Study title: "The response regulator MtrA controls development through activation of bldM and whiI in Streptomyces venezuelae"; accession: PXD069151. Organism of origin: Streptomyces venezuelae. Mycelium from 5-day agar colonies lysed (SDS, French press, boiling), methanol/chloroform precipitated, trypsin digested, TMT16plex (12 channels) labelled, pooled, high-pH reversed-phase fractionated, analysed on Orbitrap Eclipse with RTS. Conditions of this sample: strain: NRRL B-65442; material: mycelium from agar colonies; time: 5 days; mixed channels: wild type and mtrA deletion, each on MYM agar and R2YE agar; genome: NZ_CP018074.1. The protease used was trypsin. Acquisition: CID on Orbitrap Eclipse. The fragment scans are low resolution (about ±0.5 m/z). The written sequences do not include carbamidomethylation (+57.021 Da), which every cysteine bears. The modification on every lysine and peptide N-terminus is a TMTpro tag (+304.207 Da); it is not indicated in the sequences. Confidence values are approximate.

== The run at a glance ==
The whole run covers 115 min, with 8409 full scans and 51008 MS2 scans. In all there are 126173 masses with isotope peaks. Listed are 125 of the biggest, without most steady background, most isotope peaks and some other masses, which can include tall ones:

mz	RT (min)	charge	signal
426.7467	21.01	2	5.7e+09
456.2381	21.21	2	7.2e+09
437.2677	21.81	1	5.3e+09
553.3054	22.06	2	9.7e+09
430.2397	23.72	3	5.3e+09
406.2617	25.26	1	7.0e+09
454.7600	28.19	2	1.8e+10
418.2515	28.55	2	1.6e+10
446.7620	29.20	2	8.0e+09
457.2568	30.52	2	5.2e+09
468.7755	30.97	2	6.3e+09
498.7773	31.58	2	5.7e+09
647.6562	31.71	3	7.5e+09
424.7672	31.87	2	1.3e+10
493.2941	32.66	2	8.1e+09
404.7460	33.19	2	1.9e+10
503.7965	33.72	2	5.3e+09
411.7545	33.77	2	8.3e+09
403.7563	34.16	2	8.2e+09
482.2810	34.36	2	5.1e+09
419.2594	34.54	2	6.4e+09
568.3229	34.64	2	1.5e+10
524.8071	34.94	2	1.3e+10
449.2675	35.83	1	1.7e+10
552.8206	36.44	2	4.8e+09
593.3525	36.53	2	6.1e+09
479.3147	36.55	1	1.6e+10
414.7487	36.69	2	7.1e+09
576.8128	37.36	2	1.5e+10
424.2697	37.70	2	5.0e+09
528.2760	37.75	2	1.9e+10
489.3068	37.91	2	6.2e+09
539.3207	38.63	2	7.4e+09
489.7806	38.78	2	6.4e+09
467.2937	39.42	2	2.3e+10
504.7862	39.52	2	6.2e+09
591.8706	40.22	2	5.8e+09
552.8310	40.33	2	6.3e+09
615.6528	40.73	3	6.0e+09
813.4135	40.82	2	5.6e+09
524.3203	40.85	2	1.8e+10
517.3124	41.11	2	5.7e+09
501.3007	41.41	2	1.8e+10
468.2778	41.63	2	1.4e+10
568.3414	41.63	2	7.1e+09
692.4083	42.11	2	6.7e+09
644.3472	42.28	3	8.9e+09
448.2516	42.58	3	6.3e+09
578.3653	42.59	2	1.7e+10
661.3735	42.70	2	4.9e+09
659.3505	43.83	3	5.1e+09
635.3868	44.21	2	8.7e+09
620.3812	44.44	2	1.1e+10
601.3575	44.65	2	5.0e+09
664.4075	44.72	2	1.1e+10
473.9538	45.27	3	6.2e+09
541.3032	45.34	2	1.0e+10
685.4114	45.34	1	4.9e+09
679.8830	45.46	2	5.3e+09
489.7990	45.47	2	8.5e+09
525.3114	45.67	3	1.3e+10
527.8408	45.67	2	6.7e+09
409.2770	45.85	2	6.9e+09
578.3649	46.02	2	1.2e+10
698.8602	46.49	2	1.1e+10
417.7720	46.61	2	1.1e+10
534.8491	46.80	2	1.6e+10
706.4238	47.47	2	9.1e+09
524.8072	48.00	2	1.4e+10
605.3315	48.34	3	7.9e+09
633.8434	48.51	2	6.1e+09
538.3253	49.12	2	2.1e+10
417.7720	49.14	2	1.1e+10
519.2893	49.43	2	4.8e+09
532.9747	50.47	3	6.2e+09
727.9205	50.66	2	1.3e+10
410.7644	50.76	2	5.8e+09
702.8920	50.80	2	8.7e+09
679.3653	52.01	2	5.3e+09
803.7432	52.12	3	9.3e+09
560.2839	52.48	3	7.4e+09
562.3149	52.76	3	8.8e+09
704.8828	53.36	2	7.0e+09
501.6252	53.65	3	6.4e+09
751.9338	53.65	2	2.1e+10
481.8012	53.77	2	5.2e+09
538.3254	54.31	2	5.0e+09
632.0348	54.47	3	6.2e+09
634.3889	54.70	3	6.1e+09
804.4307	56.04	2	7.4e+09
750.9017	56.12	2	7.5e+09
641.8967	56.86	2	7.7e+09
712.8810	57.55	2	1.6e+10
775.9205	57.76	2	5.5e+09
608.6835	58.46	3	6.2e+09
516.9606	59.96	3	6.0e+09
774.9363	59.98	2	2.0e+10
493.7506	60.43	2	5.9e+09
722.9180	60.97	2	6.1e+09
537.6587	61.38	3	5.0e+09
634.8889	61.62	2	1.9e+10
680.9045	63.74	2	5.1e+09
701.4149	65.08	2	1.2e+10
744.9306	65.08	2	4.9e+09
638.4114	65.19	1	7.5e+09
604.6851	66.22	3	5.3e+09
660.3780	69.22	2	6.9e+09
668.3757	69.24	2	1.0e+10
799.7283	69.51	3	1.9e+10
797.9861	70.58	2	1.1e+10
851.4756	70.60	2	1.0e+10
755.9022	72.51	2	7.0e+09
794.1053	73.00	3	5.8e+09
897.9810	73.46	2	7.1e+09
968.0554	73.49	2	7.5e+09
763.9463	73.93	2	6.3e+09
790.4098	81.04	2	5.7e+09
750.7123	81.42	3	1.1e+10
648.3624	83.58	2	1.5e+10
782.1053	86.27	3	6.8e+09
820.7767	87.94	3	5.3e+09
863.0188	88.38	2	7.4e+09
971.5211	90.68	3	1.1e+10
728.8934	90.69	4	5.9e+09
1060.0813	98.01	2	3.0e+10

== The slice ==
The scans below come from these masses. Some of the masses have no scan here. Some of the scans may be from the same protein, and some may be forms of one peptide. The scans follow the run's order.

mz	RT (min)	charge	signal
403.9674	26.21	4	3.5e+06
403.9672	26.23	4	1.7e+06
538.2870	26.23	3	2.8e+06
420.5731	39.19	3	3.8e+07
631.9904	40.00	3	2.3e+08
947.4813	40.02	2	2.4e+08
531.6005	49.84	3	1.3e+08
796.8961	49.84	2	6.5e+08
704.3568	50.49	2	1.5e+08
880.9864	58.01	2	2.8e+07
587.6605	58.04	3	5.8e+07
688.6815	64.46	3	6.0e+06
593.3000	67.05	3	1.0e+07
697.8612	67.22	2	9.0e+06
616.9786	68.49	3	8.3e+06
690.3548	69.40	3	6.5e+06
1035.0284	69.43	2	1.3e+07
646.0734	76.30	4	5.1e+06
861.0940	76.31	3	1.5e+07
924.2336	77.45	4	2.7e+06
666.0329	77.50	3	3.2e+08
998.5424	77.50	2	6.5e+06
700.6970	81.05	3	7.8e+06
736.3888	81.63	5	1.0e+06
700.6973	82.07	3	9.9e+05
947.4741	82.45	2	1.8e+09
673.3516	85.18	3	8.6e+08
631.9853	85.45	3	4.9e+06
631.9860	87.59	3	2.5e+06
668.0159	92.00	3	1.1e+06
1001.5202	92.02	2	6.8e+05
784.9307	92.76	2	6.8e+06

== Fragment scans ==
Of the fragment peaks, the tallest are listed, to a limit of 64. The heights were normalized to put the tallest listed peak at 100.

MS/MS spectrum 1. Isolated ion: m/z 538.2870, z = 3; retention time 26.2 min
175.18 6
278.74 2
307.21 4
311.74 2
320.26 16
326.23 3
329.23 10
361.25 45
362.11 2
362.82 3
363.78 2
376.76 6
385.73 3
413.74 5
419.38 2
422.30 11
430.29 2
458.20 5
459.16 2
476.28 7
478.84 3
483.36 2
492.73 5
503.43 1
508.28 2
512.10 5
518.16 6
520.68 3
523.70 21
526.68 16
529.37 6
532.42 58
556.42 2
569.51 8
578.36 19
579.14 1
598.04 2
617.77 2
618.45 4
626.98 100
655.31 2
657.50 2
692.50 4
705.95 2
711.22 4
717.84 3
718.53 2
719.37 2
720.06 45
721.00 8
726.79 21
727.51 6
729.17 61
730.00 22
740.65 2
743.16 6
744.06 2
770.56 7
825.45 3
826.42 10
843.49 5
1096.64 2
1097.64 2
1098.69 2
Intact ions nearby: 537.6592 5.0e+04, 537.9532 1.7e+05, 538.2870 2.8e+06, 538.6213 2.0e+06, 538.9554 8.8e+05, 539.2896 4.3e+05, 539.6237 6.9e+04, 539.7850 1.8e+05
Ion assignments: 175.18 = y(1), 361.25 = y(3), 476.28 = y(4), 843.49 = y(7), 422.30 = y(7)++, 478.84 = y(8)++, 529.37 = y(9)++, 419.38 = b(1), 556.42 = b(2), 278.74 = b(2)++, 329.23 = b(3)++, 770.56 = b(4), 385.73 = b(4)++, 569.51 = b(7)++, 626.98 = b(8)++, 720.06 = b(10)++, 458.20 = y(4)-H2O, 825.45 = y(7)-H2O, 826.42 = y(7)-NH3, 532.42 = p-H2O+++, 362.11 = y(3) isotope
Leading candidate: NHTIPNRDGER
Probability correct: 99%
Competing matches: -

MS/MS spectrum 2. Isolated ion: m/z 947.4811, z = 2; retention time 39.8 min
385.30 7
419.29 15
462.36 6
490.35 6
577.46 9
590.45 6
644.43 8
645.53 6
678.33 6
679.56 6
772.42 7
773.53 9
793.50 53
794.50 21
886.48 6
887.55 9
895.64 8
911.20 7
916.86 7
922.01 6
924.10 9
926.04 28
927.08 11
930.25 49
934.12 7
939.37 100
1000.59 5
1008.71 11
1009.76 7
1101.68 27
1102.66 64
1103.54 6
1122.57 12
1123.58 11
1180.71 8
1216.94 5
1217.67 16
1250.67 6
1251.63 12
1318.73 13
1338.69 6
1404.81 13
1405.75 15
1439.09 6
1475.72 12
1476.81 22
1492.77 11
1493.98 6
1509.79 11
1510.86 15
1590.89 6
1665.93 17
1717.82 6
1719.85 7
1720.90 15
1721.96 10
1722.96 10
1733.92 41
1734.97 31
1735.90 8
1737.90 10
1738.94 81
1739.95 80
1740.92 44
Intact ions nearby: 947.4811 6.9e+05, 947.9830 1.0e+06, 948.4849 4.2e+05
Ion assignments: 385.30 = y(3), 644.43 = y(6), 772.42 = y(8), 886.48 = y(9), 1000.59 = y(10), 1101.68 = y(11), 1404.81 = y(14), 1475.72 = y(15), 419.29 = b(1), 490.35 = b(2), 577.46 = b(3), 678.33 = b(4), 793.50 = b(5), 1008.71 = b(7), 1122.57 = b(8), 1250.67 = b(10), 1509.79 = b(13), 1719.85 = b(15), 1492.77 = b(13)-NH3, 462.36 = a(2), 939.37 = p-NH3++, 794.50 = b(5) isotope, 1009.76 = b(7) isotope
Leading candidate: NASTN(+0.98)TNNGASTAPLR
Probability correct: 98%
Competing matches: -

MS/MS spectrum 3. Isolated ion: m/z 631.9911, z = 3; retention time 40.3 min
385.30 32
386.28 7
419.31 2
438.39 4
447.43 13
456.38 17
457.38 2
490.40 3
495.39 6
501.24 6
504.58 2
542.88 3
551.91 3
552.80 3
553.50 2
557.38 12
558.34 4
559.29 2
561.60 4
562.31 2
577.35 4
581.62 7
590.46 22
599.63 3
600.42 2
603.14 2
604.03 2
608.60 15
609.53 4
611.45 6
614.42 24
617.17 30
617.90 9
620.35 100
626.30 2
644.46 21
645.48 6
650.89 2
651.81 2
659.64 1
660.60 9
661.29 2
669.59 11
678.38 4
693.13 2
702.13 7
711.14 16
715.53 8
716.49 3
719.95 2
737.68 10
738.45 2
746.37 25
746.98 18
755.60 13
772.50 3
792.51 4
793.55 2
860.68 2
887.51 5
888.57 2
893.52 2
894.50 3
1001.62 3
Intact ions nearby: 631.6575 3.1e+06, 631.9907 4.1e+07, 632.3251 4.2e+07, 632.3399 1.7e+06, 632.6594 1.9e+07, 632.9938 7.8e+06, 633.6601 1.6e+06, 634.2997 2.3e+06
Same neutral mass as scan 2, at another charge. A modification may sit on another residue here, which would move the fragments between the two sites. Recurring here: that scan's b(2), b(3), b(4), y(3), y(6) and y(8).
Ion assignments: 385.30 = y(3), 456.38 = y(4), 557.38 = y(5), 644.46 = y(6), 715.53 = y(7), 772.50 = y(8), 887.51 = y(9), 1001.62 = y(10), 501.24 = y(10)++, 551.91 = y(11)++, 490.40 = b(2), 577.35 = b(3), 678.38 = b(4), 792.51 = b(5), 447.43 = b(6)++, 590.46 = b(9)++, 669.59 = b(11)++, 719.95 = b(12)++, 755.60 = b(13)++, 438.39 = y(4)-H2O, 617.17 = b(10)-H2O++, 660.60 = b(11)-H2O++, 711.14 = b(12)-H2O++, 746.37 = b(13)-H2O++, 386.28 = y(3) isotope, 457.38 = y(4) isotope, 558.34 = y(5) isotope, 645.48 = y(6) isotope, 716.49 = y(7) isotope, 793.55 = b(5) isotope, 888.57 = y(9) isotope
Leading candidate: NASTNTNN(+0.98)GASTAPLR
Probability correct: 95%
Competing matches: -

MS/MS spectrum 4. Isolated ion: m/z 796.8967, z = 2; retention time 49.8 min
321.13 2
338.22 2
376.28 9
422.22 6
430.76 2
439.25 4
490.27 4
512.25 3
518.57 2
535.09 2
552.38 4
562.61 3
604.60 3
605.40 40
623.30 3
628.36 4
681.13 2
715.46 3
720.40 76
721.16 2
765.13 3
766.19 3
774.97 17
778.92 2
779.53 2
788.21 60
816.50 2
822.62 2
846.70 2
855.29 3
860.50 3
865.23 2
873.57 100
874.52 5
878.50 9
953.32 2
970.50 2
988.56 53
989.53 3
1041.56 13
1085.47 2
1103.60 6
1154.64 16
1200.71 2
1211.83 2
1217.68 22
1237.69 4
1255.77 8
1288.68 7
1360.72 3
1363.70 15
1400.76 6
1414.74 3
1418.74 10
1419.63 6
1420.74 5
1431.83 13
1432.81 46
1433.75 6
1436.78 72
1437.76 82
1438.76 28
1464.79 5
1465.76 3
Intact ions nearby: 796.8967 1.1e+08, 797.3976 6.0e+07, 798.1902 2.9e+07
Ion assignments: 338.22 = y(2), 439.25 = y(3), 552.38 = y(4), 715.46 = y(5), 816.50 = y(6), 873.57 = y(7), 988.56 = y(8), 1103.60 = y(9), 1217.68 = y(10), 376.28 = b(1), 490.27 = b(2), 605.40 = b(3), 720.40 = b(4), 878.50 = b(6), 1041.56 = b(7), 1154.64 = b(8), 1255.77 = b(9), 1418.74 = b(10), 422.22 = y(3)-NH3, 970.50 = y(8)-H2O, 1085.47 = y(9)-H2O, 860.50 = b(6)-H2O, 1237.69 = b(9)-H2O, 1400.76 = b(10)-H2O, 788.21 = p-H2O++, 874.52 = y(7) isotope, 989.53 = y(8) isotope, 1419.63 = b(10) isotope
Leading candidate: ANDDGTYITYR
Probability correct: 99%
Competing matches: -

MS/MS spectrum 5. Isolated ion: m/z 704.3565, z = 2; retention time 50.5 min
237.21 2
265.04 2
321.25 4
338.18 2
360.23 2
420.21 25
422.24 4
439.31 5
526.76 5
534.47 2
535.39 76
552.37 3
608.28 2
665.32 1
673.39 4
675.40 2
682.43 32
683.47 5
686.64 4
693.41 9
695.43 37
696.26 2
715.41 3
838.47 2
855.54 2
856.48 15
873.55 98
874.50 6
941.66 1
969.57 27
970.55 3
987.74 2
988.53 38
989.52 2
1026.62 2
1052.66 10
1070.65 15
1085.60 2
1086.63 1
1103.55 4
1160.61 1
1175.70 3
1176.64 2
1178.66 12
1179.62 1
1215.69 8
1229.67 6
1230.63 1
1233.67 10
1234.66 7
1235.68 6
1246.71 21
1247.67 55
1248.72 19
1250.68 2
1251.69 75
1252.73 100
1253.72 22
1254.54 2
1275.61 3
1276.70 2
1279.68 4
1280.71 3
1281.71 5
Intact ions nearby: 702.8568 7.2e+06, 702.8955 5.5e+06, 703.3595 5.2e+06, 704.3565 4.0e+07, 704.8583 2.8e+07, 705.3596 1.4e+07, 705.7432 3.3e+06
Compared with scan 4, the neutral mass is about 185.08 Da lighter. Shared peaks include that scan's y(2), y(3), y(4), y(5), y(7) and y(8). Moved by the same mass: that scan's b(3) to 420.21 (b(1) here), b(4) to 535.39 (b(2) here), b(6) to 693.41 (b(4) here), b(7) to 856.48 (b(5) here), b(8) to 969.57 (b(6) here).
Ion assignments: 338.18 = y(2), 439.31 = y(3), 552.37 = y(4), 715.41 = y(5), 873.55 = y(7), 988.53 = y(8), 420.21 = b(1), 535.39 = b(2), 693.41 = b(4), 856.48 = b(5), 969.57 = b(6), 1070.65 = b(7), 1233.67 = b(8), 321.25 = y(2)-NH3, 422.24 = y(3)-NH3, 855.54 = y(7)-H2O, 675.40 = b(4)-H2O, 838.47 = b(5)-H2O, 1052.66 = b(7)-H2O, 1215.69 = b(8)-H2O, 695.43 = p-H2O++, 874.50 = y(7) isotope, 989.52 = y(8) isotope, 1234.66 = b(8) isotope
Leading candidate: DDGTYITYR
Probability correct: 99%
Competing matches: -

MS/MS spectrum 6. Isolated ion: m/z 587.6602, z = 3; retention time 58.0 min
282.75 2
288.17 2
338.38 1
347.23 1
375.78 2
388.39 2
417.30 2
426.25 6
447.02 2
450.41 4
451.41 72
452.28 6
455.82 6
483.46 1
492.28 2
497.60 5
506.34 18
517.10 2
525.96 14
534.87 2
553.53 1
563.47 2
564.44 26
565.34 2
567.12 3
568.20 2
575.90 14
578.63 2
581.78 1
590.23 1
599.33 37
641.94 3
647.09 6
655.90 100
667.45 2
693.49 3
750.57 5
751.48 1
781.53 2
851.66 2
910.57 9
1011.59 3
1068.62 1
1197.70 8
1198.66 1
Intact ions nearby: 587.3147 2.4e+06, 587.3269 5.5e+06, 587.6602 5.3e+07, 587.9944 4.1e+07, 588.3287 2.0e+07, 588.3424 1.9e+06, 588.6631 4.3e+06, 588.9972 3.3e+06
Ion assignments: 451.41 = y(1), 564.44 = y(2), 282.75 = y(2)++, 693.49 = y(3), 750.57 = y(4), 426.25 = y(5)++, 667.45 = b(3), 781.53 = b(4), 910.57 = b(5), 455.82 = b(5)++, 1011.59 = b(6), 506.34 = b(6)++, 1068.62 = b(7), 534.87 = b(7)++, 1197.70 = b(8), 599.33 = b(8)++, 525.96 = b(7)-H2O++, 565.34 = y(2) isotope, 751.48 = y(4) isotope, 1198.66 = b(8) isotope
Leading candidate: FTNNETGEIK
Probability correct: 99%
Competing matches: -

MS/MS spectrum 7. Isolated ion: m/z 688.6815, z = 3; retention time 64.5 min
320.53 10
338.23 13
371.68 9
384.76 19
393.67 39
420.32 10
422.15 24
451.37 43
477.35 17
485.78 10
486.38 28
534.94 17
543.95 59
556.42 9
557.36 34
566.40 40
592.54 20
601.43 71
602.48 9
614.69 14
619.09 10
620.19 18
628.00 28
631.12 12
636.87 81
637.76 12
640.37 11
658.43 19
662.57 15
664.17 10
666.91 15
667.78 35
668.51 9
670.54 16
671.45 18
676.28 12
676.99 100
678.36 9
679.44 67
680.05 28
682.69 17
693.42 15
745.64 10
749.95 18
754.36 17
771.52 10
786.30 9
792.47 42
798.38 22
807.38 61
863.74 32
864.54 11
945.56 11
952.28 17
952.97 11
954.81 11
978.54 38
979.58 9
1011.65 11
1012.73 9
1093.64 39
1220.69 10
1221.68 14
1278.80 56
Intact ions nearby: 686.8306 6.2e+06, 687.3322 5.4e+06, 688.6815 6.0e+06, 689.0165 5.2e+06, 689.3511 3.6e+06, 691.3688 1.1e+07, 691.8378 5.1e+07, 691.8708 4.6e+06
Ion assignments: 338.23 = y(2), 451.37 = y(3), 566.40 = y(4), 679.44 = y(5), 792.47 = y(6), 978.54 = y(8), 1093.64 = y(9), 1221.68 = y(10), 1278.80 = y(11), 754.36 = y(13)++, 420.32 = b(1), 557.36 = b(2), 658.43 = b(3), 393.67 = b(4)++, 486.38 = b(6)++, 543.95 = b(7)++, 601.43 = b(8)++, 636.87 = b(9)++, 693.42 = b(10)++, 749.95 = b(11)++, 807.38 = b(12)++, 945.56 = b(14)++, 745.64 = y(13)-H2O++, 534.94 = b(7)-H2O++, 592.54 = b(8)-H2O++, 628.00 = b(9)-H2O++, 863.74 = y(7) or b(13)++, 979.58 = y(8) isotope
Leading candidate: DHTQGQDDALLDIYR
Probability correct: 99%
Competing matches: -

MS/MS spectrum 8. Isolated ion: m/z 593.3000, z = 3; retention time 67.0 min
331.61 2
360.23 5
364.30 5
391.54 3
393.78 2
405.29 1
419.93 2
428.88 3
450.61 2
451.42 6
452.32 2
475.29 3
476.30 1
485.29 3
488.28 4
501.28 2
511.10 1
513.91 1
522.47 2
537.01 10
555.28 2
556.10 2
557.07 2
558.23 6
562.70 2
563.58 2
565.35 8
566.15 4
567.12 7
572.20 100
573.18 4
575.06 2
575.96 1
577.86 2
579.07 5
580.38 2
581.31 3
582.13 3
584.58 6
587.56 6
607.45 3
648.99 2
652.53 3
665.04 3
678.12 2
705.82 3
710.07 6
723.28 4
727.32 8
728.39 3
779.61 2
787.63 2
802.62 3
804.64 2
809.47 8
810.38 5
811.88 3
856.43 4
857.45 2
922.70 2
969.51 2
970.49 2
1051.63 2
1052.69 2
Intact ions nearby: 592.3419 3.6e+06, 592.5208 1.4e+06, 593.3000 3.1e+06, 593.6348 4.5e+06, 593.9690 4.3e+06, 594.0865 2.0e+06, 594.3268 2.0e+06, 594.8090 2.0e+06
Ion assignments: 360.23 = y(3), 475.29 = y(4), 727.32 = y(6), 364.30 = y(6)++, 856.43 = y(7), 428.88 = y(7)++, 485.29 = y(8)++, 607.45 = y(10)++, 565.35 = b(2), 809.47 = b(4), 922.70 = b(5), 1051.63 = b(6), 652.53 = b(8)++, 710.07 = b(9)++, 572.20 = y(5)-H2O, 476.30 = y(4) isotope, 573.18 = y(5)-H2O isotope, 728.39 = y(6) isotope, 810.38 = b(4) isotope, 857.45 = y(7) isotope, 1052.69 = b(6) isotope
Leading candidate: M(+15.99)IPFLEHDDANR
Probability correct: 99%
Competing matches: -

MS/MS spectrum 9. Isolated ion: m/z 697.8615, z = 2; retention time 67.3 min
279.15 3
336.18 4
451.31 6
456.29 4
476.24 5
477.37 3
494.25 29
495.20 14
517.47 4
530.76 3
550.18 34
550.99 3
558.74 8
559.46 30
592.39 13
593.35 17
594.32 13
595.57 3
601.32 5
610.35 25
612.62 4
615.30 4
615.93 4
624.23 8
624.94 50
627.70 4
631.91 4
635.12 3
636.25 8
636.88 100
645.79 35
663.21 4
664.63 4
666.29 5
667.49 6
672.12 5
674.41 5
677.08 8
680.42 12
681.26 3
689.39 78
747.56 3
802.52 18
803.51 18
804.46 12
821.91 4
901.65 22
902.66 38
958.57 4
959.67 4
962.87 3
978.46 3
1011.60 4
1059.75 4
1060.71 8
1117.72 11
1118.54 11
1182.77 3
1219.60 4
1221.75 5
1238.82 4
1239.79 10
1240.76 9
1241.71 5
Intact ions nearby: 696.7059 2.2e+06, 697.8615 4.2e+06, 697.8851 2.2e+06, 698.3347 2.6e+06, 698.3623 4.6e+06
Ion assignments: 279.15 = y(2), 336.18 = y(3), 494.25 = y(5), 593.35 = y(6), 803.51 = y(8), 592.39 = b(3), 802.52 = b(5), 901.65 = b(6), 958.57 = b(7), 1059.75 = b(8), 476.24 = y(5)-H2O, 804.46 = y(8) isotope
Leading candidate: SEAPLVGTGME
Probability correct: 99%
Competing matches: -

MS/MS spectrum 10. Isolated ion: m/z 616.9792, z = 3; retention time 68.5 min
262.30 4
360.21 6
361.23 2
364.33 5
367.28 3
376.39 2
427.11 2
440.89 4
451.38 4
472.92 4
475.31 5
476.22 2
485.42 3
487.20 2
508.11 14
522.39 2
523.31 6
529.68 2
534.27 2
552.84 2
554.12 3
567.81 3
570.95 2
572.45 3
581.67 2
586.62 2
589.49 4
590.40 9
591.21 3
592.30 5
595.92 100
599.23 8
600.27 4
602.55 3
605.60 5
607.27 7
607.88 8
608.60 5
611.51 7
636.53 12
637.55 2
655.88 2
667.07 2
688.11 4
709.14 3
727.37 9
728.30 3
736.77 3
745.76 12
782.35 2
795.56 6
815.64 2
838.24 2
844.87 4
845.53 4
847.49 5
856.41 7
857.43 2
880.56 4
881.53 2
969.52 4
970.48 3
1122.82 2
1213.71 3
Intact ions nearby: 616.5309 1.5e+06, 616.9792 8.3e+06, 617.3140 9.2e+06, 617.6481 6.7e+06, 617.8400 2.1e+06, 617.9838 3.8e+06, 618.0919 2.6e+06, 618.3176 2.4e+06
Compared with scan 8, this peptide measures about 71.04 Da heavier. Shared peaks include that scan's y(3), y(4), y(6), y(6)++, y(7) and y(8)++. Shifted by that mass, divided by the ion's charge: that scan's b(2) to 636.53 (b(3) here), b(4) to 880.56 (b(5) here), b(6) to 1122.82 (b(7) here), b(9)++ to 745.76 (b(10)++ here).
Ion assignments: 360.21 = y(3), 475.31 = y(4), 590.40 = y(5), 727.37 = y(6), 364.33 = y(6)++, 856.41 = y(7), 969.52 = y(8), 485.42 = y(8)++, 1213.71 = y(10), 376.39 = b(1), 523.31 = b(2), 636.53 = b(3), 880.56 = b(5), 1122.82 = b(7), 745.76 = b(10)++, 361.23 = y(3) isotope, 591.21 = y(5) isotope, 637.55 = b(3) isotope, 728.30 = y(6) isotope, 857.43 = y(7) isotope, 881.53 = b(5) isotope, 970.48 = y(8) isotope
Leading candidate: AM(+15.99)IPFLEHDDANR
Probability correct: 99%
Competing matches: -

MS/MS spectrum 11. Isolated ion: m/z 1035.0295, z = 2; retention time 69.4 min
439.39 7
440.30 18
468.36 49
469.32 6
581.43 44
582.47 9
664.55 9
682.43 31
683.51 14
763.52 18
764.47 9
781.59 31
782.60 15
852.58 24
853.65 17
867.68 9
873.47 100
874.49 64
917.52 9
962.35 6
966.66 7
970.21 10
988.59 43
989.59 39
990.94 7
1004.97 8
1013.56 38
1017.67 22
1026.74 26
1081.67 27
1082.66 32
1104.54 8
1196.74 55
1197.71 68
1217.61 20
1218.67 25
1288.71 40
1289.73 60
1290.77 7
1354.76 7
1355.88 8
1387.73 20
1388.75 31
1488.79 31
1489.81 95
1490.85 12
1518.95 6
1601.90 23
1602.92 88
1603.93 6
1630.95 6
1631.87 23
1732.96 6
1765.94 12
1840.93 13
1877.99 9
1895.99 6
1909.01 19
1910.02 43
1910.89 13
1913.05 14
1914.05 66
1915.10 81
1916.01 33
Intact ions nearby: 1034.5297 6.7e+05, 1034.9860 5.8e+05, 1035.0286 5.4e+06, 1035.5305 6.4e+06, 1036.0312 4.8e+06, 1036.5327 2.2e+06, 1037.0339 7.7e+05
Relative to scan 4, this peptide measures about 476.27 Da heavier. Recurring here: scan 4's y(3), y(7), y(8) and y(10). Moved by the same mass: that scan's b(1) to 852.58 (b(5) here), b(2) to 966.66 (b(6) here), b(3) to 1081.67 (b(7) here), b(4) to 1196.74 (b(8) here), b(6) to 1354.76 (b(10) here).
Ion assignments: 439.39 = y(3), 873.47 = y(7), 988.59 = y(8), 1217.61 = y(10), 1288.71 = y(11), 1387.73 = y(12), 1488.79 = y(13), 1601.90 = y(14), 468.36 = b(1), 581.43 = b(2), 682.43 = b(3), 781.59 = b(4), 852.58 = b(5), 966.66 = b(6), 1081.67 = b(7), 1196.74 = b(8), 1354.76 = b(10), 1630.95 = b(12), 664.55 = b(3)-H2O, 763.52 = b(4)-H2O, 1877.99 = b(14)-NH3, 440.30 = a(1), 469.32 = b(1) isotope, 582.47 = b(2) isotope, 683.51 = b(3) isotope, 764.47 = b(4)-H2O isotope, 782.60 = b(4) isotope, 853.65 = b(5) isotope, 874.49 = y(7) isotope
Leading candidate: YITVANDDGTYITYR
Probability correct: 99%
Competing matches: -

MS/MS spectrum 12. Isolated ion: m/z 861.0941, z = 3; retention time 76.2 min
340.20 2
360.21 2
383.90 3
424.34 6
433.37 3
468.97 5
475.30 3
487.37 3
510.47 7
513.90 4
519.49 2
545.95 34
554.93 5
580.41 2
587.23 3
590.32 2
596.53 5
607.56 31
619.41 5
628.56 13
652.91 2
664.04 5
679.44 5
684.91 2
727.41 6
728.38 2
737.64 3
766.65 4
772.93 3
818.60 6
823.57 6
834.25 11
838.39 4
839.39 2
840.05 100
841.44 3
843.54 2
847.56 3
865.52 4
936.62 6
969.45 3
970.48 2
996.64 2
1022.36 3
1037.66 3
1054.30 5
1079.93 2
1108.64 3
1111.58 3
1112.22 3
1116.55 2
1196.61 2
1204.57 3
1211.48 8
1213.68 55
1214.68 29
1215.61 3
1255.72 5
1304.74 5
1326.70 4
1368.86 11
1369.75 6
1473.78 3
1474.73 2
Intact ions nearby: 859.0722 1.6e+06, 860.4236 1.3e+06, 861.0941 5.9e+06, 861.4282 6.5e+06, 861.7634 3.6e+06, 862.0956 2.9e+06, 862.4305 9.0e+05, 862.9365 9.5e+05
Compared with scan 10, this peptide measures about 732.34 Da heavier. The peaks in common include that scan's y(3), y(4), y(5), y(6), y(8) and y(10). Shifted by that mass, divided by the ion's charge: scan 10's b(1) to 1108.64 (b(8) here), b(2) to 1255.72 (b(9) here), b(3) to 1368.86 (b(10) here), b(10)++ to 1111.58 (b(17)++ here).
Ion assignments: 360.21 = y(3), 475.30 = y(4), 590.32 = y(5), 727.41 = y(6), 969.45 = y(8), 1116.55 = y(9), 1213.68 = y(10), 607.56 = y(10)++, 1326.70 = y(11), 664.04 = y(11)++, 1473.78 = y(12), 737.64 = y(12)++, 772.93 = y(13)++, 823.57 = y(14)++, 433.37 = b(1), 580.41 = b(2), 679.44 = b(3), 865.52 = b(5), 936.62 = b(6), 1037.66 = b(7), 1108.64 = b(8), 1255.72 = b(9), 628.56 = b(9)++, 1368.86 = b(10), 684.91 = b(10)++, 996.64 = b(15)++, 1054.30 = b(16)++, 1111.58 = b(17)++, 838.39 = y(7)-H2O, 847.56 = b(5)-H2O, 1214.68 = y(10) isotope, 1369.75 = b(10) isotope, 1474.73 = y(12) isotope
Leading candidate: QM(+15.99)VSVATAM(+15.99)IPFLEHDDANR
Probability correct: 99%
Competing matches: -

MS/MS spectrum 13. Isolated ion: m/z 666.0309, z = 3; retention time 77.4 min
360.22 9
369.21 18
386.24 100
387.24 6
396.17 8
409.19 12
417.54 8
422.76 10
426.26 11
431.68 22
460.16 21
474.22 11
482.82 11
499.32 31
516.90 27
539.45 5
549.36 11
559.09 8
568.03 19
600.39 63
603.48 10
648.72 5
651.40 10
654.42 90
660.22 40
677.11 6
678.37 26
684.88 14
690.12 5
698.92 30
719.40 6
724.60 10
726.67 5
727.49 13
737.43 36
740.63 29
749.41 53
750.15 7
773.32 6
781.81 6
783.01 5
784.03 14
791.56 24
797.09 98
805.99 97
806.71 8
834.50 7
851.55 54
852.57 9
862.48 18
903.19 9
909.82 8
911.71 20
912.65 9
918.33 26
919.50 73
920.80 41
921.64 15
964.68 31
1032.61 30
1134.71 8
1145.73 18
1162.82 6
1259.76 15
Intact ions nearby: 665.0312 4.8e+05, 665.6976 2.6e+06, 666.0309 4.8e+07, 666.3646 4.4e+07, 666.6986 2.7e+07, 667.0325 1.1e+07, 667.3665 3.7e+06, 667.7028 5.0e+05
Ion assignments: 386.24 = y(3), 499.32 = y(4), 600.39 = y(5), 737.43 = y(6), 851.55 = y(7), 426.26 = y(7)++, 964.68 = y(8), 482.82 = y(8)++, 539.45 = y(9)++, 1134.71 = y(10), 568.03 = y(10)++, 603.48 = y(11)++, 724.60 = y(13)++, 781.81 = y(14)++, 549.36 = b(2), 678.37 = b(3), 791.56 = b(4), 862.48 = b(5), 919.50 = b(6), 1032.61 = b(7), 516.90 = b(7)++, 1145.73 = b(8), 1259.76 = b(9), 698.92 = b(10)++, 749.41 = b(11)++, 805.99 = b(12)++, 911.71 = b(14)++, 719.40 = y(6)-H2O, 690.12 = b(10)-H2O++, 740.63 = b(11)-H2O++, 797.09 = b(12)-H2O++, 369.21 = y(3)-NH3 or y(6)++, 387.24 = y(3) isotope, 852.57 = y(7) isotope
Leading candidate: EDELAGLLNHTIPNR
Probability correct: 99%
Competing matches: -

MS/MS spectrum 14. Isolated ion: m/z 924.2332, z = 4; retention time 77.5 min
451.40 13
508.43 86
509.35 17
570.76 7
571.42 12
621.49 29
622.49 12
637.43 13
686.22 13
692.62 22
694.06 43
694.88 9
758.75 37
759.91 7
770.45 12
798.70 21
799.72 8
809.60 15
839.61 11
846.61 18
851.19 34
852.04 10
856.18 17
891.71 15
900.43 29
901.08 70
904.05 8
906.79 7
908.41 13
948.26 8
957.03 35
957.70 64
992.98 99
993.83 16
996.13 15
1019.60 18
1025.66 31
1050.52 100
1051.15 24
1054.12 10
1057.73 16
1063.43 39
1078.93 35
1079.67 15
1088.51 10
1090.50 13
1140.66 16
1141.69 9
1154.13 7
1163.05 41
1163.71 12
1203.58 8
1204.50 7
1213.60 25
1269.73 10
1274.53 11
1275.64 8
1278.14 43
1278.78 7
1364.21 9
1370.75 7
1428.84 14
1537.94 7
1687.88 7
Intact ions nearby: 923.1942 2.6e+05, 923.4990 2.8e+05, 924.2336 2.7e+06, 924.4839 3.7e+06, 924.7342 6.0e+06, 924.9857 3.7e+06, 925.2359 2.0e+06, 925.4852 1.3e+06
Ion assignments: 451.40 = y(1), 508.43 = y(2), 621.49 = y(3), 692.62 = y(4), 839.61 = y(5), 1025.66 = y(7), 1140.66 = y(8), 570.76 = y(8)++, 1269.73 = y(9), 1370.75 = y(10), 686.22 = y(10)++, 798.70 = y(13)++, 856.18 = y(14)++, 891.71 = y(15)++, 1090.50 = y(19)++, 846.61 = b(5), 637.43 = b(9)++, 694.06 = b(10)++, 758.75 = b(11)++, 851.19 = b(13)++, 957.03 = b(15)++, 992.98 = b(16)++, 1050.52 = b(17)++, 1078.93 = b(18)++, 1163.05 = b(20)++, 1213.60 = b(21)++, 1278.14 = b(22)++, 948.26 = y(16)++ or b(15)-H2O++, 509.35 = y(2) isotope, 622.49 = y(3) isotope, 1141.69 = y(8) isotope
Leading candidate: VVVDEGDRVIEGQVLADGPATEDGEM(+15.99)ALGK
Probability correct: 99%
Competing matches: -

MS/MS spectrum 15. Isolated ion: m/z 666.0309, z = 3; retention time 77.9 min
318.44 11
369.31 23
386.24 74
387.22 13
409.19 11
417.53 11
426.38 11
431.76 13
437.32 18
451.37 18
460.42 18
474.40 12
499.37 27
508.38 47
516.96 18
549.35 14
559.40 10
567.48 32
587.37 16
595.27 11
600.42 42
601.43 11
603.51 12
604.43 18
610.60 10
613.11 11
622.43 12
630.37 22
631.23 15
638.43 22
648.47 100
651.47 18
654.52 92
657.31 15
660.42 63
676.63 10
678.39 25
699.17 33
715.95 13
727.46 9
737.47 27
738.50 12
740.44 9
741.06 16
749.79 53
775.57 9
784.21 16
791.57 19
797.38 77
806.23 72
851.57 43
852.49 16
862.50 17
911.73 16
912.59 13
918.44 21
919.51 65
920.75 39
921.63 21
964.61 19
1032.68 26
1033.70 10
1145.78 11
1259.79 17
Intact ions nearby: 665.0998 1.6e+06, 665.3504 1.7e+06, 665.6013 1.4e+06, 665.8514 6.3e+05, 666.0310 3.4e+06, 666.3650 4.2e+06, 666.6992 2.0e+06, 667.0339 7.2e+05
Same precursor as scan 13. Recurring here: that scan's y(3), y(4), y(5), y(6), y(7), y(7)++, y(8) and y(11)++.
Ion assignments: 386.24 = y(3), 499.37 = y(4), 600.42 = y(5), 737.47 = y(6), 851.57 = y(7), 426.38 = y(7)++, 964.61 = y(8), 603.51 = y(11)++, 549.35 = b(2), 678.39 = b(3), 791.57 = b(4), 862.50 = b(5), 919.51 = b(6), 1032.68 = b(7), 516.96 = b(7)++, 1145.78 = b(8), 1259.79 = b(9), 630.37 = b(9)++, 699.17 = b(10)++, 749.79 = b(11)++, 806.23 = b(12)++, 911.73 = b(14)++, 740.44 = b(11)-H2O++, 369.31 = y(6)++ or y(3)-NH3, 387.22 = y(3) isotope, 601.43 = y(5) isotope, 738.50 = y(6) isotope, 852.49 = y(7) isotope, 1033.70 = b(7) isotope
Leading candidate: EDELAGLLNHTIPNR
Probability correct: 99%
Competing matches: -

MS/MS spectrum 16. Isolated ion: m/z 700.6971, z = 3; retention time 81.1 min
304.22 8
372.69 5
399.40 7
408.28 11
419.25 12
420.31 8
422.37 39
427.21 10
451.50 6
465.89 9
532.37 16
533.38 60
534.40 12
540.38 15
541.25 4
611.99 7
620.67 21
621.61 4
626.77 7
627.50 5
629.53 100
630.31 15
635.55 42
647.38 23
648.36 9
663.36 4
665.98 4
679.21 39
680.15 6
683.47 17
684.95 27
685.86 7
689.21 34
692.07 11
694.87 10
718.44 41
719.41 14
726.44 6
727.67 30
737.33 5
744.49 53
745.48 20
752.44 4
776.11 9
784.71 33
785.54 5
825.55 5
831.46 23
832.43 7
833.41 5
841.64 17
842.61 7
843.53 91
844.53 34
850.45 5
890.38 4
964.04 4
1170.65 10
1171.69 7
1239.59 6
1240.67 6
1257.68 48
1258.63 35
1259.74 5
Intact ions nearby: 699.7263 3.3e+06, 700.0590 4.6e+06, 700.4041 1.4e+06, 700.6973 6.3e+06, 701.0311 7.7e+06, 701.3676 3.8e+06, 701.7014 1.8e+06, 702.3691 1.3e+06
Ion assignments: 304.22 = y(2), 419.25 = y(3), 532.37 = y(4), 647.38 = y(5), 718.44 = y(6), 831.46 = y(7), 465.89 = y(8)++, 1257.68 = y(11), 629.53 = y(11)++, 679.21 = y(12)++, 784.71 = y(14)++, 533.38 = b(2), 744.49 = b(4), 843.53 = b(5), 422.37 = b(5)++, 1170.65 = b(8), 635.55 = b(9)++, 692.07 = b(10)++, 727.67 = b(11)++, 841.64 = b(13)++, 726.44 = b(4)-H2O, 825.55 = b(5)-H2O, 776.11 = b(12)-H2O++ or y(14)-NH3++, 694.87 = p-H2O+++, 534.40 = b(2) isotope, 648.36 = y(5) isotope, 719.41 = y(6) isotope, 745.48 = b(4) isotope, 832.43 = y(7) isotope, 844.53 = b(5) isotope, 1171.69 = b(8) isotope, 1258.63 = y(11) isotope
Leading candidate: DIPNVS(-18.01)EEVLADLDER
Probability correct: 65%
Competing matches: DIPNVSEE(-18.01)VLADLDER, probability 10%; DIPNVSE(-18.01)EVLADLDER, probability 10%

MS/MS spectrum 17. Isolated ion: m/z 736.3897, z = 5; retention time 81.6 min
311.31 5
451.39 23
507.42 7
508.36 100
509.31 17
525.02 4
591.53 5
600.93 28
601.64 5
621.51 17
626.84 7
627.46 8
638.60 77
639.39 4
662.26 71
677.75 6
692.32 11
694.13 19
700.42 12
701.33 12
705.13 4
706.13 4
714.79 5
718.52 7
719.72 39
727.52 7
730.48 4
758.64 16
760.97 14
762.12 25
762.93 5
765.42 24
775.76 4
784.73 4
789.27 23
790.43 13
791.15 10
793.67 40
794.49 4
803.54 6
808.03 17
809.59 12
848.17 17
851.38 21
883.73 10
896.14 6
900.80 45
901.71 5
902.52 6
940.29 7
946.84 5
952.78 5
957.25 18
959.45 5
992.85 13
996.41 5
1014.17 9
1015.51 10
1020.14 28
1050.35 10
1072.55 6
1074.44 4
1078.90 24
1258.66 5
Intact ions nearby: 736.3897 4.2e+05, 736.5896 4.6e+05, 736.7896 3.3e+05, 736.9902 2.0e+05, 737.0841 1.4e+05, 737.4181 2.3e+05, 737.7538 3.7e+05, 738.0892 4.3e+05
Relative to scan 14, the neutral mass is about 15.99 Da lighter. Shared peaks include that scan's b(15)++, b(16)++, b(17)++, b(18)++, y(1), y(2), y(3) and y(4). Shifted by that mass, divided by the ion's charge: scan 14's y(14)++ to 848.17, y(15)++ to 883.73.
Ion assignments: 451.39 = y(1), 508.36 = y(2), 621.51 = y(3), 311.31 = y(3)++, 692.32 = y(4), 952.78 = y(6), 627.46 = y(9)++, 762.12 = y(12)++, 848.17 = y(14)++, 883.73 = y(15)++, 940.29 = y(16)++, 694.13 = b(10)++, 758.64 = b(11)++, 851.38 = b(13)++, 900.80 = b(14)++, 957.25 = b(15)++, 992.85 = b(16)++, 1050.35 = b(17)++, 1078.90 = b(18)++, 509.31 = y(2) isotope
Leading candidate: VVVDEGDRVIEGQVLADGPATEDGEMALGK
Probability correct: 99%
Competing matches: -

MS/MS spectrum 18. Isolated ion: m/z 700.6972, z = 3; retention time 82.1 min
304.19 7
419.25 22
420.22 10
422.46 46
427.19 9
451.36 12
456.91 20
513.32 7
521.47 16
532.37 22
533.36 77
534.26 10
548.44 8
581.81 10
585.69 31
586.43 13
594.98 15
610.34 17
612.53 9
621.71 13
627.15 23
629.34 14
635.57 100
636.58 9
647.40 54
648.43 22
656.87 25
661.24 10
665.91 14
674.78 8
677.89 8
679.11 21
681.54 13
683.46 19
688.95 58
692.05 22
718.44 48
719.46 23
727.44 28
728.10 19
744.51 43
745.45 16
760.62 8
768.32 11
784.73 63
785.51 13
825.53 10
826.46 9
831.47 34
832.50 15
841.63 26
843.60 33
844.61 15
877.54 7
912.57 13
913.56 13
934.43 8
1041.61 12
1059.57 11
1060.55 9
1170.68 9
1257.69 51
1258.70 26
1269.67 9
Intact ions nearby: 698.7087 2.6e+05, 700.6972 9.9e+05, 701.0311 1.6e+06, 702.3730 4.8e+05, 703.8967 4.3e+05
Ion assignments: 304.19 = y(2), 419.25 = y(3), 532.37 = y(4), 647.40 = y(5), 718.44 = y(6), 831.47 = y(7), 1059.57 = y(9), 594.98 = y(10)++, 1257.69 = y(11), 679.11 = y(12)++, 784.73 = y(14)++, 533.36 = b(2), 744.51 = b(4), 843.60 = b(5), 422.46 = b(5)++, 912.57 = b(6), 1041.61 = b(7), 1170.68 = b(8), 585.69 = b(8)++, 1269.67 = b(9), 635.57 = b(9)++, 692.05 = b(10)++, 612.53 = b(3)-H2O, 825.53 = b(5)-H2O, 456.91 = y(8)-H2O++ or b(6)++, 521.47 = y(9)-H2O++ or b(7)++, 629.34 = y(11)++ or y(5)-H2O, 534.26 = b(2) isotope, 648.43 = y(5) isotope, 719.46 = y(6) isotope, 745.45 = b(4) isotope, 832.50 = y(7) isotope, 844.61 = b(5) isotope, 1258.70 = y(11) isotope
Leading candidate: DIPNVS(-18.01)EEVLADLDER
Probability correct: 90%
Competing matches: -

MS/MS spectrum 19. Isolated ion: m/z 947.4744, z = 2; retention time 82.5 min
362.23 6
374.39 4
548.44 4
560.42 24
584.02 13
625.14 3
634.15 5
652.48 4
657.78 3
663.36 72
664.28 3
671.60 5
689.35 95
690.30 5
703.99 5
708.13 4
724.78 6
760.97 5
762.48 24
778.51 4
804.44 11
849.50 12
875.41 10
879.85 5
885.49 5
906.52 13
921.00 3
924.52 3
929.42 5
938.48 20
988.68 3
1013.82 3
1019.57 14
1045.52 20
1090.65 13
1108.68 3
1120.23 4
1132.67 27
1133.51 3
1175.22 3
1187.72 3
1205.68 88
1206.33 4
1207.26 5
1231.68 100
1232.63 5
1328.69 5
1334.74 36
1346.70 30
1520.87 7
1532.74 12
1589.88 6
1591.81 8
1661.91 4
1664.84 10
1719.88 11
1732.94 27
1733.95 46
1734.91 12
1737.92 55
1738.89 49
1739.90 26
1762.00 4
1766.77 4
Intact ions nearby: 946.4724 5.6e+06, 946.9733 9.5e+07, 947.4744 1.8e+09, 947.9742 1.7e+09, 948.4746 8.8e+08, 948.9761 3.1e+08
Ion assignments: 374.39 = y(3), 560.42 = y(4), 689.35 = y(5), 804.44 = y(6), 875.41 = y(7), 988.68 = y(8), 1045.52 = y(9), 1132.67 = y(10), 1231.68 = y(11), 1346.70 = y(12), 1532.74 = y(13), 362.23 = b(1), 548.44 = b(2), 663.36 = b(3), 762.48 = b(4), 849.50 = b(5), 906.52 = b(6), 1019.57 = b(7), 1090.65 = b(8), 1205.68 = b(9), 1334.74 = b(10), 1520.87 = b(11), 1591.81 = b(12), 1719.88 = b(13), 1328.69 = y(12)-H2O, 1187.72 = b(9)-H2O, 938.48 = p-H2O++, 664.28 = b(3) isotope, 690.30 = y(5) isotope, 1133.51 = y(10) isotope, 1232.63 = y(11) isotope
Leading candidate: GWDVSGLADEWAQR
Probability correct: 99%
Competing matches: -

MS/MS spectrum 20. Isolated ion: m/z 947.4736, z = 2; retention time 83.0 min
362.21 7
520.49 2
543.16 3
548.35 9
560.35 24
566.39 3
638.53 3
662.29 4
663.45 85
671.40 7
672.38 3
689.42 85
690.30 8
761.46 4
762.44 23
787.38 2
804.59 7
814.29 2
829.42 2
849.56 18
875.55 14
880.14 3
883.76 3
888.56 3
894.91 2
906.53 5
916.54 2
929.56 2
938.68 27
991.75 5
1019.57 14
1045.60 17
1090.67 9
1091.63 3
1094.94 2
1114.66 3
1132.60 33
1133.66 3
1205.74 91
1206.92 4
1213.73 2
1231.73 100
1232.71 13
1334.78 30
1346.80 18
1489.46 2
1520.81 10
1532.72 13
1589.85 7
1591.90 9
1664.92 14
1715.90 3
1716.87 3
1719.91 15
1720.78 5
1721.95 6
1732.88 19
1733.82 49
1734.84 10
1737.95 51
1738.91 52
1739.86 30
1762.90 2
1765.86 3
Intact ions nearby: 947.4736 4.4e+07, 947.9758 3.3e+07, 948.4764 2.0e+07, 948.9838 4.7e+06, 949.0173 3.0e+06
The same precursor as scan 19. Recurring here: that scan's y(5), y(6), y(7), y(9), y(10), y(11), y(12) and y(13).
Ion assignments: 560.35 = y(4), 689.42 = y(5), 804.59 = y(6), 875.55 = y(7), 1045.60 = y(9), 1132.60 = y(10), 1231.73 = y(11), 1346.80 = y(12), 1532.72 = y(13), 362.21 = b(1), 548.35 = b(2), 663.45 = b(3), 762.44 = b(4), 849.56 = b(5), 906.53 = b(6), 1019.57 = b(7), 1090.67 = b(8), 1205.74 = b(9), 1334.78 = b(10), 1520.81 = b(11), 1591.90 = b(12), 1719.91 = b(13), 671.40 = y(5)-H2O, 787.38 = y(6)-NH3, 1114.66 = y(10)-H2O, 1213.73 = y(11)-H2O, 888.56 = b(6)-H2O, 520.49 = a(2), 938.68 = p-H2O++, 690.30 = y(5) isotope, 1091.63 = b(8) isotope, 1133.66 = y(10) isotope, 1206.92 = b(9) isotope, 1232.71 = y(11) isotope, 1720.78 = b(13) isotope
Leading candidate: GWDVSGLADEWAQR
Probability correct: 99%
Competing matches: -

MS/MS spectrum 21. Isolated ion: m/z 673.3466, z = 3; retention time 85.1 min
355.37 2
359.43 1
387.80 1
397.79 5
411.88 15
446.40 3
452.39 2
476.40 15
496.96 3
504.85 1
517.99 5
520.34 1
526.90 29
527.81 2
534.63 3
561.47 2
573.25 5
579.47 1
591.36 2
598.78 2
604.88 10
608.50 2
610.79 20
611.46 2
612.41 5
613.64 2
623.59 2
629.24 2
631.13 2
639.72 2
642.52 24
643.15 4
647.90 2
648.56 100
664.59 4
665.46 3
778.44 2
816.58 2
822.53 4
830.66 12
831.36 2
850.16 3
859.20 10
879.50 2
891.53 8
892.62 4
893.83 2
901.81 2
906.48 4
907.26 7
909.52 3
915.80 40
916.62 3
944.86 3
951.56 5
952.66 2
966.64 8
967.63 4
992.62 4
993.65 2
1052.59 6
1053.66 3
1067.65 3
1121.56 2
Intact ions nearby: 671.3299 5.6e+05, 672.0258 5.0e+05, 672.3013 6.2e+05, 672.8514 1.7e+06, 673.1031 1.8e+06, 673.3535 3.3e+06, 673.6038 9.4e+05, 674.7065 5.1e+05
Ion assignments: 966.64 = y(10), 1067.65 = y(11), 452.39 = b(1), 612.41 = b(2), 822.53 = b(4), 411.88 = b(4)++, 951.56 = b(5), 476.40 = b(5)++, 1052.59 = b(6), 526.90 = b(6)++, 830.66 = b(12)++, 859.20 = b(13)++, 915.80 = b(14)++, 952.66 = b(5) isotope, 967.63 = y(10) isotope, 1053.66 = b(6) isotope
Leading candidate: M(+15.99)CPIETPEGPNIGLIG
Probability correct: 90%
Competing matches: -

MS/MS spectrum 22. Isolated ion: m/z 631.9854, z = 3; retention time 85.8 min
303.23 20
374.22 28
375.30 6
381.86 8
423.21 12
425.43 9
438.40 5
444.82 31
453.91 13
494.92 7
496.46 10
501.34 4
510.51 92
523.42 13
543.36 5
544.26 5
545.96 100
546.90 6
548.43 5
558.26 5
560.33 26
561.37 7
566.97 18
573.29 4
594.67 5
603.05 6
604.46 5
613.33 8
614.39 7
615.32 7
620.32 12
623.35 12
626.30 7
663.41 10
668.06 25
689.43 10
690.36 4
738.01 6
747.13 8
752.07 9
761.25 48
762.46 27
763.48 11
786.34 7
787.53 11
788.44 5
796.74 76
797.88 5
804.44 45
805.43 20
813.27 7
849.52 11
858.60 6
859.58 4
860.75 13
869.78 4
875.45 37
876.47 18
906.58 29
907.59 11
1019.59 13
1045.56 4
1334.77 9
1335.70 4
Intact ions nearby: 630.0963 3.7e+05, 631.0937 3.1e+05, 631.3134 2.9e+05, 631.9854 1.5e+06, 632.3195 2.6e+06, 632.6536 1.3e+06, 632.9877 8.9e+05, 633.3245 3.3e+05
Same neutral mass as scan 19, in a different charge state, but 3 min later. Recurring here: scan 19's b(7), b(10), y(3), y(4), y(5), y(6), y(7) and y(9).
Ion assignments: 303.23 = y(2), 374.22 = y(3), 560.33 = y(4), 689.43 = y(5), 804.44 = y(6), 875.45 = y(7), 438.40 = y(7)++, 494.92 = y(8)++, 1045.56 = y(9), 523.42 = y(9)++, 566.97 = y(10)++, 548.43 = b(2), 663.41 = b(3), 849.52 = b(5), 425.43 = b(5)++, 906.58 = b(6), 453.91 = b(6)++, 1019.59 = b(7), 510.51 = b(7)++, 545.96 = b(8)++, 1334.77 = b(10), 668.06 = b(10)++, 761.25 = b(11)++, 796.74 = b(12)++, 860.75 = b(13)++, 543.36 = y(4)-NH3, 786.34 = y(6)-H2O, 501.34 = b(7)-H2O++, 752.07 = b(11)-H2O++, 375.30 = y(3) isotope, 561.37 = y(4) isotope, 690.36 = y(5) isotope, 805.43 = y(6) isotope, 876.47 = y(7) isotope, 907.59 = b(6) isotope, 1335.70 = b(10) isotope
Leading candidate: GWDVSGLADEWAQR
Probability correct: 99%
Competing matches: -

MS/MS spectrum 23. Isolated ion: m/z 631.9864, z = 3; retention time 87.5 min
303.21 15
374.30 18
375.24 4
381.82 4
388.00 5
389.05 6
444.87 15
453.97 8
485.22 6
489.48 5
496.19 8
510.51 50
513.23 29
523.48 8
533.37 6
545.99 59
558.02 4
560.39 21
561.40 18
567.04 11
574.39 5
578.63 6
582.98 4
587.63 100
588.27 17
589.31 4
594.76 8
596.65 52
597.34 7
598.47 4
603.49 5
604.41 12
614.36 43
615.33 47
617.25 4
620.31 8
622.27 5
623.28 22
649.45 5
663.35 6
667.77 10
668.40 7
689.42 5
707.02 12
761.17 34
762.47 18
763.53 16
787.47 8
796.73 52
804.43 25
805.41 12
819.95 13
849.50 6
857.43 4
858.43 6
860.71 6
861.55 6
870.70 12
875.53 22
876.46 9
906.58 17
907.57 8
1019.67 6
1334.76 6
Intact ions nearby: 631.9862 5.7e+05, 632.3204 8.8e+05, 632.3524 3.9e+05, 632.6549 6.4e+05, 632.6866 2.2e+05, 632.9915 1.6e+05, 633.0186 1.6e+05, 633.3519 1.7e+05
Same precursor as scan 22, but 2 min later. Recurring here: that scan's y(2), y(3), y(4), y(5), y(6), y(7), y(9)++ and y(10)++.
Ion assignments: 303.21 = y(2), 374.30 = y(3), 560.39 = y(4), 689.42 = y(5), 804.43 = y(6), 875.53 = y(7), 523.48 = y(9)++, 567.04 = y(10)++, 663.35 = b(3), 762.47 = b(4), 849.50 = b(5), 906.58 = b(6), 1019.67 = b(7), 510.51 = b(7)++, 545.99 = b(8)++, 603.49 = b(9)++, 1334.76 = b(10), 667.77 = b(10)++, 761.17 = b(11)++, 796.73 = b(12)++, 860.71 = b(13)++, 857.43 = y(7)-H2O, 858.43 = y(7)-NH3, 558.02 = y(10)-H2O++, 375.24 = y(3) isotope, 805.41 = y(6) isotope, 876.46 = y(7) isotope, 907.57 = b(6) isotope
Leading candidate: GWDVSGLADEWAQR
Probability correct: 99%
Competing matches: -

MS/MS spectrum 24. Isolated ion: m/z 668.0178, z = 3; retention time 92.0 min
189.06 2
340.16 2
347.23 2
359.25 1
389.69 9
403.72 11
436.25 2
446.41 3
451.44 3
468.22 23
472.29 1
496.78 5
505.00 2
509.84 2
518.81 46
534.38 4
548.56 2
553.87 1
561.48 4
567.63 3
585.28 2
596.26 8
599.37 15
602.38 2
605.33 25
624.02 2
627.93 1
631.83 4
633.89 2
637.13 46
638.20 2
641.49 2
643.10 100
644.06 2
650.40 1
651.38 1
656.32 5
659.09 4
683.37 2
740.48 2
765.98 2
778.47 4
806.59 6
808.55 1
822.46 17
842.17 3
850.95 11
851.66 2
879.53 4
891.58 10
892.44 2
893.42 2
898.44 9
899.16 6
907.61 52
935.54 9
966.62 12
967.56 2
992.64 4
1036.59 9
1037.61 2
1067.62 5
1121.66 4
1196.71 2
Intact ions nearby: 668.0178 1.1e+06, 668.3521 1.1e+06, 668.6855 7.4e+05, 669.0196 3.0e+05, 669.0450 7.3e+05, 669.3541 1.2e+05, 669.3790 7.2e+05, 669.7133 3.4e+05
Relative to scan 21, this peptide measures about 15.99 Da lighter. The peaks in common include scan 21's y(10) and y(11). Moved by the same mass, divided by the ion's charge: that scan's b(2) to 596.26, b(4) to 806.59, b(4)++ to 403.72, b(5) to 935.54, b(5)++ to 468.22.
Ion assignments: 740.48 = y(8), 966.62 = y(10), 1067.62 = y(11), 1196.71 = y(12), 596.26 = b(2), 806.59 = b(4), 403.72 = b(4)++, 935.54 = b(5), 468.22 = b(5)++, 1036.59 = b(6), 518.81 = b(6)++, 631.83 = b(8)++, 822.46 = b(12)++, 850.95 = b(13)++, 907.61 = b(14)++, 842.17 = b(13)-H2O++, 898.44 = b(14)-H2O++, 778.47 = a(4), 967.56 = y(10) isotope, 1037.61 = b(6) isotope
Leading candidate: MCPIETPEGPNIGLIG
Probability correct: 90%
Competing matches: -

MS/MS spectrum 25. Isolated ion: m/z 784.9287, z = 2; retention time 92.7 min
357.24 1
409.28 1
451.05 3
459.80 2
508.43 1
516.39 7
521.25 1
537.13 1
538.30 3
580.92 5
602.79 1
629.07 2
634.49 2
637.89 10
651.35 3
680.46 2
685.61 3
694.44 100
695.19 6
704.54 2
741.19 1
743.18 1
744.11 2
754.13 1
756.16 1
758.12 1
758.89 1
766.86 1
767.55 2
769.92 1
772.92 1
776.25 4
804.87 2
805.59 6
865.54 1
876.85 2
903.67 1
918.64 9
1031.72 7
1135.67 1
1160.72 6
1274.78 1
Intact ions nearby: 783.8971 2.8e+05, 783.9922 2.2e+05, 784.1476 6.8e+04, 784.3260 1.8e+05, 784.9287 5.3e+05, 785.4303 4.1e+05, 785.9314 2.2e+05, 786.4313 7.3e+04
Ion assignments: 409.28 = y(3), 538.30 = y(4), 651.35 = y(5), 704.54 = b(4), 805.59 = b(5), 918.64 = b(6), 1031.72 = b(7), 1160.72 = b(8), 1274.78 = b(9), 776.25 = p-H2O++
Leading candidate: EAAQTLLENLY
Probability correct: 99%
Competing matches: -

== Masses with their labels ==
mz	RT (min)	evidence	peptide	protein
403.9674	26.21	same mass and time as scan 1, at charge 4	NHTIPNRDGER	rpoB
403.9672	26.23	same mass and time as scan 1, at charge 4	NHTIPNRDGER	rpoB
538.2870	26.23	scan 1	NHTIPNRDGER	rpoB
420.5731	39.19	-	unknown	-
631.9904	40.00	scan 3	NASTNTNN(+0.98)GASTAPLR	rpoB
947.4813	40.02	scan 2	NASTN(+0.98)TNNGASTAPLR	rpoB
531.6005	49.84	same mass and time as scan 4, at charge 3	ANDDGTYITYR	rpoB
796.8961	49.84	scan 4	ANDDGTYITYR	rpoB
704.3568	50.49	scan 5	DDGTYITYR	rpoB
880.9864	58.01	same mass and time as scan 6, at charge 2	FTNNETGEIK	rpoB
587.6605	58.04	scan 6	FTNNETGEIK	rpoB
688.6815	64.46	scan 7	DHTQGQDDALLDIYR	rpoB
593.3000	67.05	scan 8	M(+15.99)IPFLEHDDANR	rpoB
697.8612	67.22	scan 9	SEAPLVGTGME	rpoB
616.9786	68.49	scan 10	AM(+15.99)IPFLEHDDANR	rpoB
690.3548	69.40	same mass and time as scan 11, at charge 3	YITVANDDGTYITYR	rpoB
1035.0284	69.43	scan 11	YITVANDDGTYITYR	rpoB
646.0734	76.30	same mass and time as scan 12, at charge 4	QM(+15.99)VSVATAM(+15.99)IPFLEHDDANR	rpoB
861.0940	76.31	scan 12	QM(+15.99)VSVATAM(+15.99)IPFLEHDDANR	rpoB
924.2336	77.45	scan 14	VVVDEGDRVIEGQVLADGPATEDGEM(+15.99)ALGK	rpoB
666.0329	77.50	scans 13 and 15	EDELAGLLNHTIPNR	rpoB
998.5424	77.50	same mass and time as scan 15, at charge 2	EDELAGLLNHTIPNR	rpoB
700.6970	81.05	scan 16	DIPNVS(-18.01)EEVLADLDER (site uncertain)	rpoB
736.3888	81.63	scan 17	VVVDEGDRVIEGQVLADGPATEDGEMALGK	rpoB
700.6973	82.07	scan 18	DIPNVS(-18.01)EEVLADLDER	rpoB
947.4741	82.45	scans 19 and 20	GWDVSGLADEWAQR	rpoB
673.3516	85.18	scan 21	M(+15.99)CPIETPEGPNIGLIG	rpoB
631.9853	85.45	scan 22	GWDVSGLADEWAQR	rpoB
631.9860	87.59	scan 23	GWDVSGLADEWAQR	rpoB
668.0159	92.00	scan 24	MCPIETPEGPNIGLIG	rpoB
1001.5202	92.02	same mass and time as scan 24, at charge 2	MCPIETPEGPNIGLIG	rpoB
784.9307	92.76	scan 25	EAAQTLLENLY	rpoB

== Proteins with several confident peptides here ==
- Scans 1, 2, 3, 4, 5, 6, 7, 8, 9, 10, 11, 12, 13, 14, 15, 16, 17, 18, 19, 20, 21, 22, 23, 24 and 25: 17 peptides of DNA-directed RNA polymerase subunit beta (rpoB, A0A5P2AQG2). These scans cover residues 6-21, 126-135, 252-266, 277-287, 468-483, 570-589, 606-616, 642-656, 673-702, 757-772, 928-941 and 966-984 of its 1160 residues.